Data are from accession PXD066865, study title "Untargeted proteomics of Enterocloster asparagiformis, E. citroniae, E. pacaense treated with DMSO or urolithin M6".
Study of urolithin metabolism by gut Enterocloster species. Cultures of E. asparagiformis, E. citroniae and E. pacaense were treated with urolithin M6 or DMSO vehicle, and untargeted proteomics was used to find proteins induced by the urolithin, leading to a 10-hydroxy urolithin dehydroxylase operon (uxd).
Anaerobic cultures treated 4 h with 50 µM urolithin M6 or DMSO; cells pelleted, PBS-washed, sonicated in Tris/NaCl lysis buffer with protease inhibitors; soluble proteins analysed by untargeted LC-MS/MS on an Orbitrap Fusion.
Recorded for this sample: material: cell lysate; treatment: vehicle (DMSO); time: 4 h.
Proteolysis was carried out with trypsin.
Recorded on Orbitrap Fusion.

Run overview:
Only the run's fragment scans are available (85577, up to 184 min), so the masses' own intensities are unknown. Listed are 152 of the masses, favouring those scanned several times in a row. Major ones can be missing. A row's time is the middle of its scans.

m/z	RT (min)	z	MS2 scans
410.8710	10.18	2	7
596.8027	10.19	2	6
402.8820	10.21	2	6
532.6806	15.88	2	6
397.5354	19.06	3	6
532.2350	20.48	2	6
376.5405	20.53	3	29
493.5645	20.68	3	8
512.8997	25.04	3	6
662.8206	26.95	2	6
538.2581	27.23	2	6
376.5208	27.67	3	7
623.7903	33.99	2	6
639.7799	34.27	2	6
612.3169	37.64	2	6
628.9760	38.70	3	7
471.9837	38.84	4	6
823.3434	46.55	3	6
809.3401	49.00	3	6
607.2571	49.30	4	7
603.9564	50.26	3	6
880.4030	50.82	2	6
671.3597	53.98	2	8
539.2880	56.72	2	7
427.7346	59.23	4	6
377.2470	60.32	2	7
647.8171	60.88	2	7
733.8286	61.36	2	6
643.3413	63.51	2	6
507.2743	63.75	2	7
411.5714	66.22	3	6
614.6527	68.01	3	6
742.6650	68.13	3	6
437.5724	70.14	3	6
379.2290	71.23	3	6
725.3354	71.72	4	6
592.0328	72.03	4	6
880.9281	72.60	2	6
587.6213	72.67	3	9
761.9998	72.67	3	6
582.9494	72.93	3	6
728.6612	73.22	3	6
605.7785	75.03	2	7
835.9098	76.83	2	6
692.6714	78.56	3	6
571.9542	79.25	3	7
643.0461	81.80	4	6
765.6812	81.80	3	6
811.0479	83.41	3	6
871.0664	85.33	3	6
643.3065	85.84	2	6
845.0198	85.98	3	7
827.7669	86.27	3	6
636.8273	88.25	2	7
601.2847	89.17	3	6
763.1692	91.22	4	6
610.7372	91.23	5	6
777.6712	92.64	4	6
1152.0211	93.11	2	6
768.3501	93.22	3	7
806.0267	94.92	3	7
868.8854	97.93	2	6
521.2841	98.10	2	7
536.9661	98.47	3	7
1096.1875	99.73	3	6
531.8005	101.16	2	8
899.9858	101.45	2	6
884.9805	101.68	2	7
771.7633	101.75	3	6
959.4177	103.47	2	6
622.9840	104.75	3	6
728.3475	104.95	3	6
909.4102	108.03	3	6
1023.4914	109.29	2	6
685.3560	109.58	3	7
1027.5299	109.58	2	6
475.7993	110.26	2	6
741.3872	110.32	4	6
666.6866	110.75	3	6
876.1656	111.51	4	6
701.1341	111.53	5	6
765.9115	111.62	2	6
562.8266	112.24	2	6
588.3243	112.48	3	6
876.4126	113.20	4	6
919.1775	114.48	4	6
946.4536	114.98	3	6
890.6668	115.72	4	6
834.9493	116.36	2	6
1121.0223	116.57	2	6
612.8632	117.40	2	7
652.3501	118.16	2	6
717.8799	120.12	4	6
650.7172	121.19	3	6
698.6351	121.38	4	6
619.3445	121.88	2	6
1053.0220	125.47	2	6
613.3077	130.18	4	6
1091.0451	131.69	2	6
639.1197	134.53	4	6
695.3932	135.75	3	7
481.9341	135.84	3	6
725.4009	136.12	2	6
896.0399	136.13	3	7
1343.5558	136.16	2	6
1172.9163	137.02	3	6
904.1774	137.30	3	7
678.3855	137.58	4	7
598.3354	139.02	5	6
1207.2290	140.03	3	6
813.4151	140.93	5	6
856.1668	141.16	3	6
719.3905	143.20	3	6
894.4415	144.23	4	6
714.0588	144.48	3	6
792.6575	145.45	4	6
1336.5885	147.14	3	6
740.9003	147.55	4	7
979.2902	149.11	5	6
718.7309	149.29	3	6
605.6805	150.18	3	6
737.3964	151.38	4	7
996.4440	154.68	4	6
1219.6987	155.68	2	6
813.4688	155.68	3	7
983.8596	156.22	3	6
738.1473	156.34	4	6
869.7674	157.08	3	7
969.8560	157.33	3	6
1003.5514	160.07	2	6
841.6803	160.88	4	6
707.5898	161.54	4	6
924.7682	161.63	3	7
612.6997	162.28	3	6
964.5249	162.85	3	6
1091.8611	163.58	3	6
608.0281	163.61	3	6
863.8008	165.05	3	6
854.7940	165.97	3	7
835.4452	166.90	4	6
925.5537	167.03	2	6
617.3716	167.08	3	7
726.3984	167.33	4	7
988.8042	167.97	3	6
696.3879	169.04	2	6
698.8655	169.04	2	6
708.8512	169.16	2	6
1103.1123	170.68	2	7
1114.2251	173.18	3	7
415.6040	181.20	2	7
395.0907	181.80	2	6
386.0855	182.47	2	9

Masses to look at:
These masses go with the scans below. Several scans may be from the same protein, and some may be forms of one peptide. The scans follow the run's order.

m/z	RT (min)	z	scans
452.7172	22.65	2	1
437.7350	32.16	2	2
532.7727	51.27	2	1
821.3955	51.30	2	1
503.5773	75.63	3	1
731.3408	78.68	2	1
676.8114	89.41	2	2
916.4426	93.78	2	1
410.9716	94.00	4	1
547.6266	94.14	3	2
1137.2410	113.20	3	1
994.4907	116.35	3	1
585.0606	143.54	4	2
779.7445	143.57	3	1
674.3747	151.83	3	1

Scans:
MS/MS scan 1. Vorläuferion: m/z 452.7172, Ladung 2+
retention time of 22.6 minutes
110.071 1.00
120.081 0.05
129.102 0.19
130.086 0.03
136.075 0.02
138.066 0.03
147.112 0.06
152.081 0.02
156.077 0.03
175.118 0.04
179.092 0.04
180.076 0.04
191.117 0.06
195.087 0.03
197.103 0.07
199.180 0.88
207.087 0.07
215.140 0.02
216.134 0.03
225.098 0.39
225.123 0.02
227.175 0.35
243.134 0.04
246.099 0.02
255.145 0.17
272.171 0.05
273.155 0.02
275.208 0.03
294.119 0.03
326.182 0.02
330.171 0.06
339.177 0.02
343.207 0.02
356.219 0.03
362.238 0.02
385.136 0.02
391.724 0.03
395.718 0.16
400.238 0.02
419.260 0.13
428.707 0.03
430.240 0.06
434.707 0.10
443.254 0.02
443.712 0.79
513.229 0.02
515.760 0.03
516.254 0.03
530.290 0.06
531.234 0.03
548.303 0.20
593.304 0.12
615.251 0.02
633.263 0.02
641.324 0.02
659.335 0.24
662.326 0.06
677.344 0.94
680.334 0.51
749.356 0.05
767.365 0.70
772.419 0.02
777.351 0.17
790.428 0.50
Assignment: HSSYSAPR
How sure: 99%
Source protein: Uncharacterized protein (ABID13_001760, A0A3E2VF74, Enterocloster citroniae)
Matched peaks:
110.071  H immonium
136.075  Y immonium
175.118  y1
197.103  a2
207.087  b2-H2O
225.098  b2
255.145  y2-NH3
272.171  y2
294.119  b3-H2O
326.182  y3-NH3
343.207  y3
430.240  y4
443.712  prec-H2O++
593.304  y5
615.251  b6-H2O
633.263  b6
662.326  y6-H2O
680.334  y6
749.356  y7-H2O
767.365  y7
Likely also present: ILEEGSKK, charge 2, m/z 452.26; its peaks: y1 147.112, b2 227.175, y2 275.208, b3 356.219, y3 362.238, y4 419.260, y5 548.303, y6 677.344, y7 790.428

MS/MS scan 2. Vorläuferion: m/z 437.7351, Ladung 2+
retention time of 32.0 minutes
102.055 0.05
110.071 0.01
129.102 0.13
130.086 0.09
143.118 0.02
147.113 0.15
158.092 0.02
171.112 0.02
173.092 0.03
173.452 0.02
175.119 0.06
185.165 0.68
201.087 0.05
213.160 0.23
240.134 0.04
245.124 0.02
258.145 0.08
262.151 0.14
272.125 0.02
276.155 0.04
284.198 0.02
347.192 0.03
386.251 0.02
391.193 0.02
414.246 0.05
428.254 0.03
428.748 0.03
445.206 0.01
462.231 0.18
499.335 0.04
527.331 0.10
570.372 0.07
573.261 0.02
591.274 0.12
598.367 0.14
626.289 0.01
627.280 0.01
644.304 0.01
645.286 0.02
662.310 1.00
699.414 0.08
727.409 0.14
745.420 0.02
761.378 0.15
Assignment: IVAEAESR
How sure: 99%
Source protein: Pyridinium-3,5-bisthiocarboxylic acid mononucleotide nickel insertion protein (larC, A0ABV2G5A2, Enterocloster citroniae)
Matched peaks:
102.055  E immonium
143.118  int VA-CO
158.092  y1-NH3
171.112  int VA
173.092  int AE-CO
175.119  y1
185.165  a2
201.087  int AE
213.160  b2
245.124  y2-NH3
262.151  y2
272.125  int AEA
284.198  b3
391.193  y3
445.206  y4-NH3
462.231  y4
573.261  y5-H2O
591.274  y5
644.304  y6-H2O
645.286  y6-NH3
662.310  y6
761.378  y7
Likely also present: RGSILAEK, charge 2, m/z 437.26; its peaks: y1 147.113, y2 276.155, y3 347.192, b4 414.246, b5 527.331, b6 598.367, b7 727.409

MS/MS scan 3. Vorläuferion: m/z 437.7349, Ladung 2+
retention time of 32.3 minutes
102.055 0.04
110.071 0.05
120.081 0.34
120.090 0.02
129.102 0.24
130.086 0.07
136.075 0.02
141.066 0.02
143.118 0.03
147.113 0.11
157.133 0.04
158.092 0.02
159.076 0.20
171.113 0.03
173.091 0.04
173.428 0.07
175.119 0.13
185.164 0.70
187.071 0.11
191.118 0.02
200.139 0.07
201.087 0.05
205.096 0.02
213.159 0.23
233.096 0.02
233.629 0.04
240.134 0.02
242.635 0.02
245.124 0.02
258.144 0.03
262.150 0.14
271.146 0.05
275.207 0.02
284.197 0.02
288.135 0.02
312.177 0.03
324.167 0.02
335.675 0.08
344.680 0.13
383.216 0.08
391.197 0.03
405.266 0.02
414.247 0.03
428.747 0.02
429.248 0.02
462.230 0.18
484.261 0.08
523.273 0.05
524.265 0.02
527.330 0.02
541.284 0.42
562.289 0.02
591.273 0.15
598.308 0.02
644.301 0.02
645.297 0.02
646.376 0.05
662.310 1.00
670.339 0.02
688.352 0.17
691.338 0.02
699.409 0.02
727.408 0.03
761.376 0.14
Same precursor as scan 2 and at about the same time. The peaks in common include scan 2's b3, y1, y2, y3, y4, y5, y6 and y7.
Assignment: IVAEAESR
How sure: 99%
Source protein: Pyridinium-3,5-bisthiocarboxylic acid mononucleotide nickel insertion protein (larC, A0ABV2G5A2, Enterocloster citroniae)
Matched peaks:
102.055  E immonium
143.118  int VA-CO
158.092  y1-NH3
171.113  int VA
173.091  int AE-CO
175.119  y1
185.164  a2
201.087  int AE
213.159  b2
245.124  y2-NH3
262.150  y2
284.197  b3
391.197  y3
462.230  y4
591.273  y5
644.301  y6-H2O
662.310  y6
761.376  y7

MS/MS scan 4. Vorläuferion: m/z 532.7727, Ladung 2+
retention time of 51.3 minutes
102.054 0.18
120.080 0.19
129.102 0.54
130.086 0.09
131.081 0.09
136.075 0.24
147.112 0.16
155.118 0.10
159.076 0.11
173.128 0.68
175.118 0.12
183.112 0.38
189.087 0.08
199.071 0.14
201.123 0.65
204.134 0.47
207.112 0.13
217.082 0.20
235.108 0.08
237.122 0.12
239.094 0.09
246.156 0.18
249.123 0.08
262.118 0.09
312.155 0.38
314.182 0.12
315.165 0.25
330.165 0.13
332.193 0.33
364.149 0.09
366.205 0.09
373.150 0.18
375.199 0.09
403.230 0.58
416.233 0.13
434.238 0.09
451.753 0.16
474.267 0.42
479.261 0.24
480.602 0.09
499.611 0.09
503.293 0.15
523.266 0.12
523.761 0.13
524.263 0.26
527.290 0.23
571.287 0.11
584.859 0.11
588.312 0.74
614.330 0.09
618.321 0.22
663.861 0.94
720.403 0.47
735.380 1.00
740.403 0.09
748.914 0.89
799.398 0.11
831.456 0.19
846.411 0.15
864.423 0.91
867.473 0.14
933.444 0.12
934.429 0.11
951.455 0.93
Assignment: LSEFNAAQGK
How sure: 99%
Source protein: DUF1307 domain-containing protein (CLOSTASPAR_01550, C0CX29, [Clostridium] asparagiforme)
Matched peaks:
102.054  E immonium
120.080  F immonium
129.102  y1-H2O
130.086  y1-NH3
147.112  y1
173.128  a2
183.112  b2-H2O
189.087  int SE-CO
199.071  int SE-H2O
201.123  b2
204.134  y2
217.082  int SE
262.118  int FN
312.155  b3-H2O
314.182  y3-H2O
315.165  y3-NH3
330.165  b3
332.193  y3
364.149  int SEF
403.230  y4
474.267  y5
523.761  prec-H2O++
524.263  prec-NH3++
571.287  y6-NH3
588.312  y6
735.380  y7
846.411  y8-H2O
864.423  y8
933.444  y9-H2O
934.429  y9-NH3
951.455  y9

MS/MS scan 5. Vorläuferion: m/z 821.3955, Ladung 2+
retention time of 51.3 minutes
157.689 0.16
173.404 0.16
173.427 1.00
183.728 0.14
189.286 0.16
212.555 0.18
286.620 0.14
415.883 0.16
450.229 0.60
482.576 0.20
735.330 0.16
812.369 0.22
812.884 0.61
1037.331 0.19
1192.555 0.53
Assignment: ASFTNRTEGIDTSSR
How sure: 60%
Source protein: Uncharacterized protein (ABID13_001760, A0A3E2VF74, Enterocloster citroniae), if the peptide is right
Matched peaks:
450.229  y4
812.884  prec-NH3++
1192.555  b11

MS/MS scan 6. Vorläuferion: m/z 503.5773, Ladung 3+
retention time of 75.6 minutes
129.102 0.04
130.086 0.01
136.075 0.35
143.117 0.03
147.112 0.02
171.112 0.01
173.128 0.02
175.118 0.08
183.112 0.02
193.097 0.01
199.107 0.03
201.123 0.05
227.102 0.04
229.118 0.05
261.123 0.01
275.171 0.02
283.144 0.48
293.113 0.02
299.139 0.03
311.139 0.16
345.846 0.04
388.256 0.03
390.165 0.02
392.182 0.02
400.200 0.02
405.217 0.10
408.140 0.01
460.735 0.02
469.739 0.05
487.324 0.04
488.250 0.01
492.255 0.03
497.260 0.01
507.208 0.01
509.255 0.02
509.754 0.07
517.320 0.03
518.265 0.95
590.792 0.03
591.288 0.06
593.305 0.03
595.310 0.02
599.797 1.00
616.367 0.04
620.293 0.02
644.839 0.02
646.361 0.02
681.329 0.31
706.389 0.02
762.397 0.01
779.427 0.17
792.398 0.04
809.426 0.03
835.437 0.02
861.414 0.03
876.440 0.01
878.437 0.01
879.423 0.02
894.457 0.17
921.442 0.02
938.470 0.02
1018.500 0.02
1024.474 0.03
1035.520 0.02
Assignment: FYYPEYESVRR
How sure: 99%
Source protein: Pyridinium-3,5-bisthiocarboxylic acid mononucleotide nickel insertion protein (larC, A0ABV2G5A2, Enterocloster citroniae)
Matched peaks:
136.075  Y immonium
175.118  y1
199.107  int PE-CO
227.102  int PE
261.123  int YP
283.144  a2
293.113  int EY
311.139  b2
345.846  y8+++
390.165  int YPE
400.200  y9+++
405.217  y6++
460.735  y7-H2O++
469.739  y7++
509.255  y8-H2O++
509.754  y8-NH3++
517.320  y4
518.265  y8++
590.792  y9-H2O++
591.288  y9-NH3++
599.797  y9++
646.361  y5
681.329  y10++
792.398  y6-NH3
809.426  y6
921.442  y7-NH3
938.470  y7
1018.500  y8-NH3
1035.520  y8

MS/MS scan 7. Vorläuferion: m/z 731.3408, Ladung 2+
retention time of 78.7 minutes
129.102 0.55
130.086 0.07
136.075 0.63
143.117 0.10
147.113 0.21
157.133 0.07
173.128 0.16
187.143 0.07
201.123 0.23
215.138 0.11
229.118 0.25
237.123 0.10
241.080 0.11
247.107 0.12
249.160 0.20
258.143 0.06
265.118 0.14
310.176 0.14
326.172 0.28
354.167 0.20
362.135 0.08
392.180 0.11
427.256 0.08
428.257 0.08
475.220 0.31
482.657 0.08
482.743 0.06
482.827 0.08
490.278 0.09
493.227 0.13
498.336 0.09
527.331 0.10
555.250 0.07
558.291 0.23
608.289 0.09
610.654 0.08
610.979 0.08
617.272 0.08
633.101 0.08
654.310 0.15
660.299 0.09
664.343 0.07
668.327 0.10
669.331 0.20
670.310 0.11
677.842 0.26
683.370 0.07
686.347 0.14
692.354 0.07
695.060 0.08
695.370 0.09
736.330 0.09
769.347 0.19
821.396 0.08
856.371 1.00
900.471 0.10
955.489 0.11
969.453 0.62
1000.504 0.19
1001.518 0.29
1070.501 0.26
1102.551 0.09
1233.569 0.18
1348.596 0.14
Assignment: IDYTISDTQDYK
How sure: 99%
Source protein: Uncharacterized protein (ABID13_001760, A0A3E2VF74, Enterocloster citroniae)
Matched peaks:
129.102  y1-H2O
130.086  y1-NH3
136.075  Y immonium
147.113  y1
187.143  int TI-CO
201.123  a2
215.138  int TI
229.118  b2
237.123  int YT-CO
247.107  int YT-H2O
265.118  int YT
310.176  y2
392.180  b3
475.220  b4-H2O
493.227  b4
608.289  y10-H2O++
654.310  y5
769.347  y6
856.371  y7
969.453  y8
1070.501  y9
1233.569  y10
1348.596  y11

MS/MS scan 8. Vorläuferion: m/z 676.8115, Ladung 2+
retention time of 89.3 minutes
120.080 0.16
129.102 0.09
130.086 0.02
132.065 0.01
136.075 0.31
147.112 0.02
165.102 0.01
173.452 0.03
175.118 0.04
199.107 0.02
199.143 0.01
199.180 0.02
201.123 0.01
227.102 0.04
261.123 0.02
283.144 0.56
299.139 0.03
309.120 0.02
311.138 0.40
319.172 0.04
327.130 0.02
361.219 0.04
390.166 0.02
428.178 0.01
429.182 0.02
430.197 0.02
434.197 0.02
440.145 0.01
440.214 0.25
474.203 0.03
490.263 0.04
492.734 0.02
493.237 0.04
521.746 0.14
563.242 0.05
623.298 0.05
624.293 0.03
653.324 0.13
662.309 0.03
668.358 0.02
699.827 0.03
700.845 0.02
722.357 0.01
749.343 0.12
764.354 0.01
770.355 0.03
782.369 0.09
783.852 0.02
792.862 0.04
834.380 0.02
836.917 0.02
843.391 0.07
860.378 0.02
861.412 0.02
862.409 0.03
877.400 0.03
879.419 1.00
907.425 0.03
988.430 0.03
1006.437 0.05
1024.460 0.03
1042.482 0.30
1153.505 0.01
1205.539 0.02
Compared with scan 6, this peptide measures about 156.10 Da lighter. Recurring here: that scan's b2 and y1. Moved by the same mass: scan 6's y4 to 361.219 (y3 here), y5 to 490.263 (y4 here), y6 to 653.324 (y5 here), y7 to 782.369 (y6 here), y8 to 879.419 (y7 here).
Assignment: FYYPEYESVR
How sure: 99%
Source protein: Pyridinium-3,5-bisthiocarboxylic acid mononucleotide nickel insertion protein (larC, A0ABV2G5A2, Enterocloster citroniae)
Matched peaks:
120.080  F immonium
136.075  Y immonium
175.118  y1
199.107  int PE-CO
227.102  int PE
261.123  int YP
283.144  a2
311.138  b2
361.219  y3
390.166  int YPE
440.214  y7++
474.203  b3
490.263  y4
521.746  y8++
653.324  y5
764.354  y6-H2O
782.369  y6
861.412  y7-H2O
879.419  y7
1042.482  y8
1205.539  y9

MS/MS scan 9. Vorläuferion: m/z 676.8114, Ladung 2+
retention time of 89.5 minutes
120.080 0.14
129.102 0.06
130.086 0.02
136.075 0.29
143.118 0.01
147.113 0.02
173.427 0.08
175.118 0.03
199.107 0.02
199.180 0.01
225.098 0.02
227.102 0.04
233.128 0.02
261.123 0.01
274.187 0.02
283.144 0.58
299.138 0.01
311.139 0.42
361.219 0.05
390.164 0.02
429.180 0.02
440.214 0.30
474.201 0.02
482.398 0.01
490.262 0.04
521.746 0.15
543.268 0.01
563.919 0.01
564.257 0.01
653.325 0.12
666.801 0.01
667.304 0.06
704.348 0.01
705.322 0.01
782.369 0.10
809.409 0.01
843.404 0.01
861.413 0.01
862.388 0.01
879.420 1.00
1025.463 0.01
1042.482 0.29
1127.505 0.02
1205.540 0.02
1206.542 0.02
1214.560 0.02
The same precursor as scan 8 and at about the same time. Shared peaks include scan 8's y4, y5, y6, y7, y7++, y8, y8++ and y9.
Assignment: FYYPEYESVR
How sure: 99%
Source protein: Pyridinium-3,5-bisthiocarboxylic acid mononucleotide nickel insertion protein (larC, A0ABV2G5A2, Enterocloster citroniae)
Matched peaks:
120.080  F immonium
136.075  Y immonium
175.118  y1
199.107  int PE-CO
227.102  int PE
233.128  int YP-CO
261.123  int YP
274.187  y2
283.144  a2
311.139  b2
361.219  y3
390.164  int YPE
440.214  y7++
474.201  b3
490.262  y4
521.746  y8++
653.325  y5
782.369  y6
861.413  y7-H2O
862.388  y7-NH3
879.420  y7
1025.463  y8-NH3
1042.482  y8
1205.540  y9
1206.542  y9 isotope

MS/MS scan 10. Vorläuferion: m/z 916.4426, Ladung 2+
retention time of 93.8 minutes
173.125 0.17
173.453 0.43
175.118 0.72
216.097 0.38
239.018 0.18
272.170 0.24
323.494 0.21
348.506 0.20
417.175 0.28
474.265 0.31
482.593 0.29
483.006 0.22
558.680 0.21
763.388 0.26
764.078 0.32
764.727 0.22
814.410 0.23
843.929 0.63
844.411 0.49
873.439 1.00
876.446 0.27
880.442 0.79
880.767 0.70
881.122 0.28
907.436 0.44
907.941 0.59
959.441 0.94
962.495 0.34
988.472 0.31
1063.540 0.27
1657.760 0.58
Assignment: not identified

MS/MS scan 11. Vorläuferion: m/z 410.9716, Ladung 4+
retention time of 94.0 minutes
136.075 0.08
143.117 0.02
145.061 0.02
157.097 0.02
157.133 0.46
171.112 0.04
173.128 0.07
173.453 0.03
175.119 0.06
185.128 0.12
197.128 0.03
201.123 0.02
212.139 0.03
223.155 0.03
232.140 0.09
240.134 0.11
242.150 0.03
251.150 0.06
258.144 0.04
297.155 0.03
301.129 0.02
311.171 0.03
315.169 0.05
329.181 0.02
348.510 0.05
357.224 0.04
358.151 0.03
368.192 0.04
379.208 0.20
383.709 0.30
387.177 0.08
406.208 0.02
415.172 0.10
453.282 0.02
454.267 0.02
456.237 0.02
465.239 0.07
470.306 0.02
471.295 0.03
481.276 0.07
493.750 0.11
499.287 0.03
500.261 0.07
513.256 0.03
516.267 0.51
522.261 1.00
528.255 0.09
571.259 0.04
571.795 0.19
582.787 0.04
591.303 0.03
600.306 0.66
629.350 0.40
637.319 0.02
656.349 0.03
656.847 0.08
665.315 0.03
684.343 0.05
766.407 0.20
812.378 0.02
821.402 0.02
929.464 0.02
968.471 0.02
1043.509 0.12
Assignment: ALGSLGVGGYHLHFGR
How sure: 99%
Source protein: Pyridinium-3,5-bisthiocarboxylic acid mononucleotide nickel insertion protein (larC, A0ABV2G5A2, Enterocloster citroniae)
Matched peaks:
136.075  Y immonium
143.117  int LG-CO
145.061  int GS
157.097  int GV
157.133  a2
171.112  int LG
173.128  int SL-CO
175.119  y1
185.128  b2
201.123  int SL
223.155  int HL-CO
232.140  y2
240.134  int LGS-H2O
242.150  b3
251.150  int HL
258.144  int LGS
301.129  int YH
311.171  b4-H2O
329.181  b4
348.510  y9+++
358.151  int GYH
379.208  y3
383.709  y6++
415.172  int GGYH
465.239  y7++
471.295  a6
481.276  b6-H2O
493.750  y8++
499.287  b6
516.267  y4
522.261  y9++
571.795  y10++
600.306  y11++
629.350  y5
656.847  y12++
766.407  y6
929.464  y7
1043.509  y9

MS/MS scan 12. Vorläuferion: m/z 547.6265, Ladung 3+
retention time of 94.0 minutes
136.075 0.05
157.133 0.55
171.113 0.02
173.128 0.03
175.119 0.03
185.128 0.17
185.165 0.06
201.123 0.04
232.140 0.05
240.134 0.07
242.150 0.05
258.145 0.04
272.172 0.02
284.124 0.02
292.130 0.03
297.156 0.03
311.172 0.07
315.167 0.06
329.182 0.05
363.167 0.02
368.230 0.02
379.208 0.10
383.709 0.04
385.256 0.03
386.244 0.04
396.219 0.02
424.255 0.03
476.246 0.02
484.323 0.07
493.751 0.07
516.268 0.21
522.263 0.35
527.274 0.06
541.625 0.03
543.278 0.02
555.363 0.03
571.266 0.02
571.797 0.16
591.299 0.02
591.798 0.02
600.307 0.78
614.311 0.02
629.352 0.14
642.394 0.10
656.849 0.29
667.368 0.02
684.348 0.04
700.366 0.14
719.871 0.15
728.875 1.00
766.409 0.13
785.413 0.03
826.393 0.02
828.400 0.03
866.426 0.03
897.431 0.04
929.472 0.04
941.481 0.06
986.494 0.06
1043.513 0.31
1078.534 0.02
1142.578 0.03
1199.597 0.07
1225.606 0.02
The same neutral mass as scan 11, at another charge and at about the same time. Recurring here: that scan's y6++, y7, y8++, y9, y9++, y10++, y11++ and y12++.
Assignment: ALGSLGVGGYHLHFGR
How sure: 99%
Source protein: Pyridinium-3,5-bisthiocarboxylic acid mononucleotide nickel insertion protein (larC, A0ABV2G5A2, Enterocloster citroniae)
Matched peaks:
136.075  Y immonium
157.133  a2
171.113  int LG
173.128  int SL-CO
175.119  y1
185.128  b2
201.123  int SL
232.140  y2
240.134  int LGS-H2O
242.150  b3
258.145  int LGS
311.172  b4-H2O
315.167  int GSLG
329.182  b4
379.208  y3
383.709  y6++
424.255  b5-H2O
493.751  y8++
516.268  y4
522.263  y9++
541.625  prec-H2O+++
571.797  y10++
591.798  y11-NH3++
600.307  y11++
629.352  y5
656.849  y12++
700.366  y13++
719.871  y14-H2O++
728.875  y14++
766.409  y6
785.413  y15++
929.472  y7
986.494  y8
1043.513  y9
1142.578  y10
1199.597  y11

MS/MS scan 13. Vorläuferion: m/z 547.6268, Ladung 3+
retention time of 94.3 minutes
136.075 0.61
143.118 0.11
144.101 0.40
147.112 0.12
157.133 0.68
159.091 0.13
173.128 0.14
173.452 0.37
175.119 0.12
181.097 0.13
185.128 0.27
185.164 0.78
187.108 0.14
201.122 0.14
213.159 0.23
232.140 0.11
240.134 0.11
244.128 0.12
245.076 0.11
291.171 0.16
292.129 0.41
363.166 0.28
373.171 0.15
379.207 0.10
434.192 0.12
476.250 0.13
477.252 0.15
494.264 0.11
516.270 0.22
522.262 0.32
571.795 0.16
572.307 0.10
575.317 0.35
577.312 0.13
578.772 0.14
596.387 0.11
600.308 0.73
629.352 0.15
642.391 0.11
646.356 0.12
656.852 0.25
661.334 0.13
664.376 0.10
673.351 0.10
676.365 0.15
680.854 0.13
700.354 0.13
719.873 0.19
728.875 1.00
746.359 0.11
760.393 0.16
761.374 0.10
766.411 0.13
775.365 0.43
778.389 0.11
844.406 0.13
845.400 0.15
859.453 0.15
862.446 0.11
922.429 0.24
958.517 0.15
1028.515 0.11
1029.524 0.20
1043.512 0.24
Same precursor as scan 12 and at about the same time. Recurring here: that scan's y6, y9, y9++, y10++, y11++, y12++, y13++ and y14++.
Assignment: ALGSLGVGGYHLHFGR
How sure: 99%
Source protein: Pyridinium-3,5-bisthiocarboxylic acid mononucleotide nickel insertion protein (larC, A0ABV2G5A2, Enterocloster citroniae)
Matched peaks:
136.075  Y immonium
157.133  a2
175.119  y1
185.128  b2
232.140  y2
379.207  y3
516.270  y4
522.262  y9++
571.795  y10++
600.308  y11++
629.352  y5
656.852  y12++
700.354  y13++
719.873  y14-H2O++
728.875  y14++
766.411  y6
1043.512  y9

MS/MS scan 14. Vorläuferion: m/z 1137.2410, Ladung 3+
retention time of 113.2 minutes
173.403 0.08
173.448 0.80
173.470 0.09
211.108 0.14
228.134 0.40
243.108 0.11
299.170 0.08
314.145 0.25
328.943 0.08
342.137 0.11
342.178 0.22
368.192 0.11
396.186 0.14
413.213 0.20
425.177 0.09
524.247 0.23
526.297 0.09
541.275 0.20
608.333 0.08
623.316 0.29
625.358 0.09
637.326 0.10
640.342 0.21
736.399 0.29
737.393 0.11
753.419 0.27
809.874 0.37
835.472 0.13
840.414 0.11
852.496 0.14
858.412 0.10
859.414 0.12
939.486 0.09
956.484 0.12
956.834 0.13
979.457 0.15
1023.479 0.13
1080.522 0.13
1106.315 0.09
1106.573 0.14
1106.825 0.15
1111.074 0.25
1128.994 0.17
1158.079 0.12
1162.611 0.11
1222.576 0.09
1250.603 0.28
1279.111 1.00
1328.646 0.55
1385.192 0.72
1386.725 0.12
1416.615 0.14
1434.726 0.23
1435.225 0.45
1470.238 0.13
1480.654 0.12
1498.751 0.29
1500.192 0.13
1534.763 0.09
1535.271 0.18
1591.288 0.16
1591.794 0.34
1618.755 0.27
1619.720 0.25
Assignment: VQNAGAVLVGGQGVIAQEVPDEDALSQC[+58.0055]RELGK selected as M+1
How sure: 90%
Source protein: Flavodoxin (ABID13_001429, A0A3E2VIW7, Enterocloster citroniae)
Matched peaks:
211.108  b2-NH3
228.134  b2
243.108  int QN
299.170  int AGAV
314.145  int QNA
342.178  b3
396.186  b4-NH3
413.213  b4
524.247  b6-NH3
541.275  b6
623.316  b7-NH3
640.342  b7
736.399  b8-NH3
753.419  b8
809.874  y14++
835.472  b9-NH3
852.496  b9
859.414  y15++
979.457  y17-NH3++
1023.479  y18++
1158.079  y21++
1250.603  y23++
1279.111  y24++
1328.646  y25++
1385.192  y26++
1434.726  y27++
1435.225  y27++ isotope
1470.238  y28++
1498.751  y29++
1591.288  y31++
1591.794  y31++ isotope
1618.755  y14

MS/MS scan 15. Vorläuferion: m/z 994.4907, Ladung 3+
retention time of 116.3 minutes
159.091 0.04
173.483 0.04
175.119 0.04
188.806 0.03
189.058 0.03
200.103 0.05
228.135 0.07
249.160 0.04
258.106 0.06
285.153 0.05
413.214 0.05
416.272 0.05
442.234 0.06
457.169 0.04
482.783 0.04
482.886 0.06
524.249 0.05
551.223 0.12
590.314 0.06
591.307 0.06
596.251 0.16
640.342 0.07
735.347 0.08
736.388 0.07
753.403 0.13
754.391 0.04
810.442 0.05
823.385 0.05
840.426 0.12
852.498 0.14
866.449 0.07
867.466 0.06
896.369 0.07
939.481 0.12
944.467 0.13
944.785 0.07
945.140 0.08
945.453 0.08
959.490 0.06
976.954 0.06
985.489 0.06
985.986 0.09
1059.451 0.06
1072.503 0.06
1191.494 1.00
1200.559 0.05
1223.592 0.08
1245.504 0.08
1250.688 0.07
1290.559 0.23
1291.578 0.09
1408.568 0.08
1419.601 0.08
Assignment: VQNAGAVLVGGQGVIAQEVPDEDALSQC[+58.0055]R
How sure: 90%
Source protein: Flavodoxin (ABID13_001429, A0A3E2VIW7, Enterocloster citroniae)
Matched peaks:
175.119  y1
200.103  int AQ
228.135  b2
258.106  int QE
285.153  int QGV
413.214  b4
524.249  b6-NH3
551.223  y4
596.251  y10++
640.342  b7
735.347  y6
736.388  b8-NH3
852.498  b9
1191.494  y10
1250.688  b14
1290.559  y11
1419.601  y12

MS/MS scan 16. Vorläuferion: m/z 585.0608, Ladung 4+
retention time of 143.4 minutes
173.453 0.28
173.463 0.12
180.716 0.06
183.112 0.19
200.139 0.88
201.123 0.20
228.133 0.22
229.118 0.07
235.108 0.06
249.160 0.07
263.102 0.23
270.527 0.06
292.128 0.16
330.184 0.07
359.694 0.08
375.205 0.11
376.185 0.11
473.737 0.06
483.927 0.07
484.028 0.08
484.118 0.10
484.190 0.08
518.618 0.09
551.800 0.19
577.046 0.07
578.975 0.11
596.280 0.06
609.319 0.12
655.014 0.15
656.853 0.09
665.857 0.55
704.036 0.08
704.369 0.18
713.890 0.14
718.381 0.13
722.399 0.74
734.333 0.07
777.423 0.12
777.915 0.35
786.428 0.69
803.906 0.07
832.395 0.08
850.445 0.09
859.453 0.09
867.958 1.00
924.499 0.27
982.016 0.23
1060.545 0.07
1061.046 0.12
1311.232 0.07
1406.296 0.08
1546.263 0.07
Assignment: NLFDIYQIIDRLDSNDRVK
How sure: 99%
Source protein: a variant or close relative of Pyridinium-3,5-bisthiocarboxylic acid mononucleotide nickel insertion protein (larC, A0ABV2G5A2, Enterocloster citroniae)
Matched peaks:
200.139  a2
201.123  int DI-CO
228.133  b2
229.118  int DI
235.108  int FD-CO
263.102  int FD
292.128  int YQ
359.694  y6++
375.205  b3
376.185  int LFD
551.800  y9++
578.975  y14+++
609.319  y10++
655.014  y16+++
656.853  y11-H2O++
665.857  y11++
704.036  y17+++
704.369  y17+++ isotope
713.890  y12-NH3++
718.381  y6
722.399  y12++
777.423  y13-H2O++
777.915  y13-NH3++
786.428  y13++
859.453  y14-NH3++
867.958  y14++
924.499  y15++
982.016  y16++

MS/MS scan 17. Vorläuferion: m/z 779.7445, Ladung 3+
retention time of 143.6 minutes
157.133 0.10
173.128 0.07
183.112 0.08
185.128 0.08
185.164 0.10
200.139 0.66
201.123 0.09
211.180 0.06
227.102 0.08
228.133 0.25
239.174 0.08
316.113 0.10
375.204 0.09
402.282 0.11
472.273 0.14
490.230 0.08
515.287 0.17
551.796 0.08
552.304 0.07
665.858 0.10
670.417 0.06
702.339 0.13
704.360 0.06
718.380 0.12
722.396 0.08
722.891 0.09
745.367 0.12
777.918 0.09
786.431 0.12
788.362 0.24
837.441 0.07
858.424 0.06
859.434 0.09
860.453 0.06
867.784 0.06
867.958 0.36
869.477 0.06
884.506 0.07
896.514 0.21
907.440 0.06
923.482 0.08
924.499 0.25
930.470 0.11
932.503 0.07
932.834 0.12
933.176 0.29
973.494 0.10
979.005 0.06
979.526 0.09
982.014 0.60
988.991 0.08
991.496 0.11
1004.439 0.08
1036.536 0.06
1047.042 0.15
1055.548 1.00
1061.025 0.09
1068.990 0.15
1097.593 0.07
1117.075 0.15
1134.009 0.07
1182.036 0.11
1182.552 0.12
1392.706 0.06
The same neutral mass as scan 16, in a different charge state and at about the same time. Shared peaks include scan 16's y6, y9++, y11++, y12++, y13++, y14++, y15++ and y16++.
Assignment: NLFDIYQIIDRLDSNDRVK
How sure: 99%
Source protein: a variant or close relative of Pyridinium-3,5-bisthiocarboxylic acid mononucleotide nickel insertion protein (larC, A0ABV2G5A2, Enterocloster citroniae)
Matched peaks:
200.139  a2
228.133  b2
375.204  b3
402.282  y3
490.230  b4
551.796  y9++
665.858  y11++
718.380  y6
722.396  y12++
777.918  y13-NH3++
786.431  y13++
859.434  y14-NH3++
867.958  y14++
924.499  y15++
973.494  y16-NH3++
982.014  y16++
1047.042  y17-NH3++
1055.548  y17++

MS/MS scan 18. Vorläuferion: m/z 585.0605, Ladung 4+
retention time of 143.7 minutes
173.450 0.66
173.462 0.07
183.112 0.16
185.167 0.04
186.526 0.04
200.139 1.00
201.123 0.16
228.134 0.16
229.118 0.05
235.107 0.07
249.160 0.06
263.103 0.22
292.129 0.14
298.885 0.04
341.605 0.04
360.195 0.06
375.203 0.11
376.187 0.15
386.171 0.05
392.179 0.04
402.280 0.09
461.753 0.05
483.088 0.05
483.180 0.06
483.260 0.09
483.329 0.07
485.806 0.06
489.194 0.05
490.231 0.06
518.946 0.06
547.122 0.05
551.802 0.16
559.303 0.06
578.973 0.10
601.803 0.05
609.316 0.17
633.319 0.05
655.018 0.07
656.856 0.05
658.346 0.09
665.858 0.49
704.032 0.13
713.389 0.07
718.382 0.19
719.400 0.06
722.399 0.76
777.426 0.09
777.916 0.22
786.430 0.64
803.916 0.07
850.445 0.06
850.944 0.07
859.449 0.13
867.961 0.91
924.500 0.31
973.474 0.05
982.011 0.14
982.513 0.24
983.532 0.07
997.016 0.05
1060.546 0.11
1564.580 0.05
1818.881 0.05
The same precursor as scan 16 and at about the same time. Shared peaks include that scan's y12++, y13++, y14++, y14+++, y15++, y16++, y16+++ and y17+++.
Assignment: NLFDIYQIIDRLDSNDRVK
How sure: 99%
Source protein: a variant or close relative of Pyridinium-3,5-bisthiocarboxylic acid mononucleotide nickel insertion protein (larC, A0ABV2G5A2, Enterocloster citroniae)
Matched peaks:
200.139  a2
201.123  int DI-CO
228.134  b2
229.118  int DI
235.107  int FD-CO
263.103  int FD
292.129  int YQ
375.203  b3
376.187  int LFD
392.179  int DIY
402.280  y3
490.231  b4
551.802  y9++
578.973  y14+++
609.316  y10++
655.018  y16+++
656.856  y11-H2O++
665.858  y11++
704.032  y17+++
713.389  y12-H2O++
718.382  y6
722.399  y12++
777.426  y13-H2O++
777.916  y13-NH3++
786.430  y13++
859.449  y14-NH3++
867.961  y14++
924.500  y15++
982.011  y16++
982.513  y16++ isotope

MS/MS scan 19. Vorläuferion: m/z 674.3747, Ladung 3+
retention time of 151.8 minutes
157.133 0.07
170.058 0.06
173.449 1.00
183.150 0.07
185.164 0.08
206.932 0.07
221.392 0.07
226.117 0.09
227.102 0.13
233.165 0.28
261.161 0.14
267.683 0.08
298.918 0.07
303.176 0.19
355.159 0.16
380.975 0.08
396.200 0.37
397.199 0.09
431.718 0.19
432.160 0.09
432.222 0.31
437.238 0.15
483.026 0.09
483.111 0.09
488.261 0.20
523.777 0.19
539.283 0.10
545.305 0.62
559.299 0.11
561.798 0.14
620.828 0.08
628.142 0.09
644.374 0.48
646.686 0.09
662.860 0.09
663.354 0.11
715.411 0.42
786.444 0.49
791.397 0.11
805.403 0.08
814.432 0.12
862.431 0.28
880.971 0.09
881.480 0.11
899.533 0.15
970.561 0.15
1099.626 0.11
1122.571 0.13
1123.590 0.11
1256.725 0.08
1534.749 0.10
Assignment: FLPEPLPQEALAAVIEAGR
How sure: 99%
Source protein: Nitroreductase family protein (CLOSTASPAR_04775, C0D679, [Clostridium] asparagiforme)
Matched peaks:
226.117  int PQ
227.102  int PE
233.165  a2
261.161  b2
303.176  y3
355.159  int PQE
432.222  y4
437.238  int LPEP
539.283  int PQEAL
545.305  y5
644.374  y6
662.860  y13++
715.411  y7
786.444  y8
880.971  y17++
881.480  y17++ isotope
899.533  y9
970.561  y10
1099.626  y11
1122.571  b10

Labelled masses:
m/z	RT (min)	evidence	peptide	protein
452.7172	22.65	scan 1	HSSYSAPR	Uncharacterized protein (A0A3E2VF74)
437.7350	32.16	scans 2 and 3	IVAEAESR	larC
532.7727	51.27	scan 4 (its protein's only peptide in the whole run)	LSEFNAAQGK	DUF1307 domain-containing protein (C0CX29) (rests on one peptide)
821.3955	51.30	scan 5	ASFTNRTEGIDTSSR (uncertain)	Uncharacterized protein (A0A3E2VF74), if the peptide is right
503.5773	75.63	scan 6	FYYPEYESVRR	larC
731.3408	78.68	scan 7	IDYTISDTQDYK	Uncharacterized protein (A0A3E2VF74)
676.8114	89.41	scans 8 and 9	FYYPEYESVR	larC
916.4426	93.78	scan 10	unknown	-
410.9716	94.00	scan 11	ALGSLGVGGYHLHFGR	larC
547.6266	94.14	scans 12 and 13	ALGSLGVGGYHLHFGR	larC
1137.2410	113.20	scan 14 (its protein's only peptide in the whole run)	VQNAGAVLVGGQGVIAQEVPDEDALSQC[+58.0055]RELGK selected as M+1	Flavodoxin (A0A3E2VIW7) (rests on one peptide)
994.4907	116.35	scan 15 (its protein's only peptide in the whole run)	VQNAGAVLVGGQGVIAQEVPDEDALSQC[+58.0055]R	Flavodoxin (A0A3E2VIW7) (rests on one peptide)
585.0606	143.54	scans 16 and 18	NLFDIYQIIDRLDSNDRVK	a variant or close relative of larC
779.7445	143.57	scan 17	NLFDIYQIIDRLDSNDRVK	a variant or close relative of larC
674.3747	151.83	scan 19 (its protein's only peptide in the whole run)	FLPEPLPQEALAAVIEAGR	Nitroreductase family protein (C0D679) (rests on one peptide)

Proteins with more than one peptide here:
- Scans 1 and 7: 2 peptides of Uncharacterized protein (ABID13_001760, A0A3E2VF74, Enterocloster citroniae). These scans cover residues 4-11 and 70-81 of its 389 residues. Scan 5 may belong here too.
- Scans 2, 3, 6, 8, 9, 11, 12, 13, 16, 17 and 18: 5 peptides of Pyridinium-3,5-bisthiocarboxylic acid mononucleotide nickel insertion protein (larC, A0ABV2G5A2, Enterocloster citroniae) or of its close relatives.
- Scans 14 and 15: 2 peptides of Flavodoxin (ABID13_001429, A0A3E2VIW7, Enterocloster citroniae). These scans cover residues 106-138 of its 145 residues.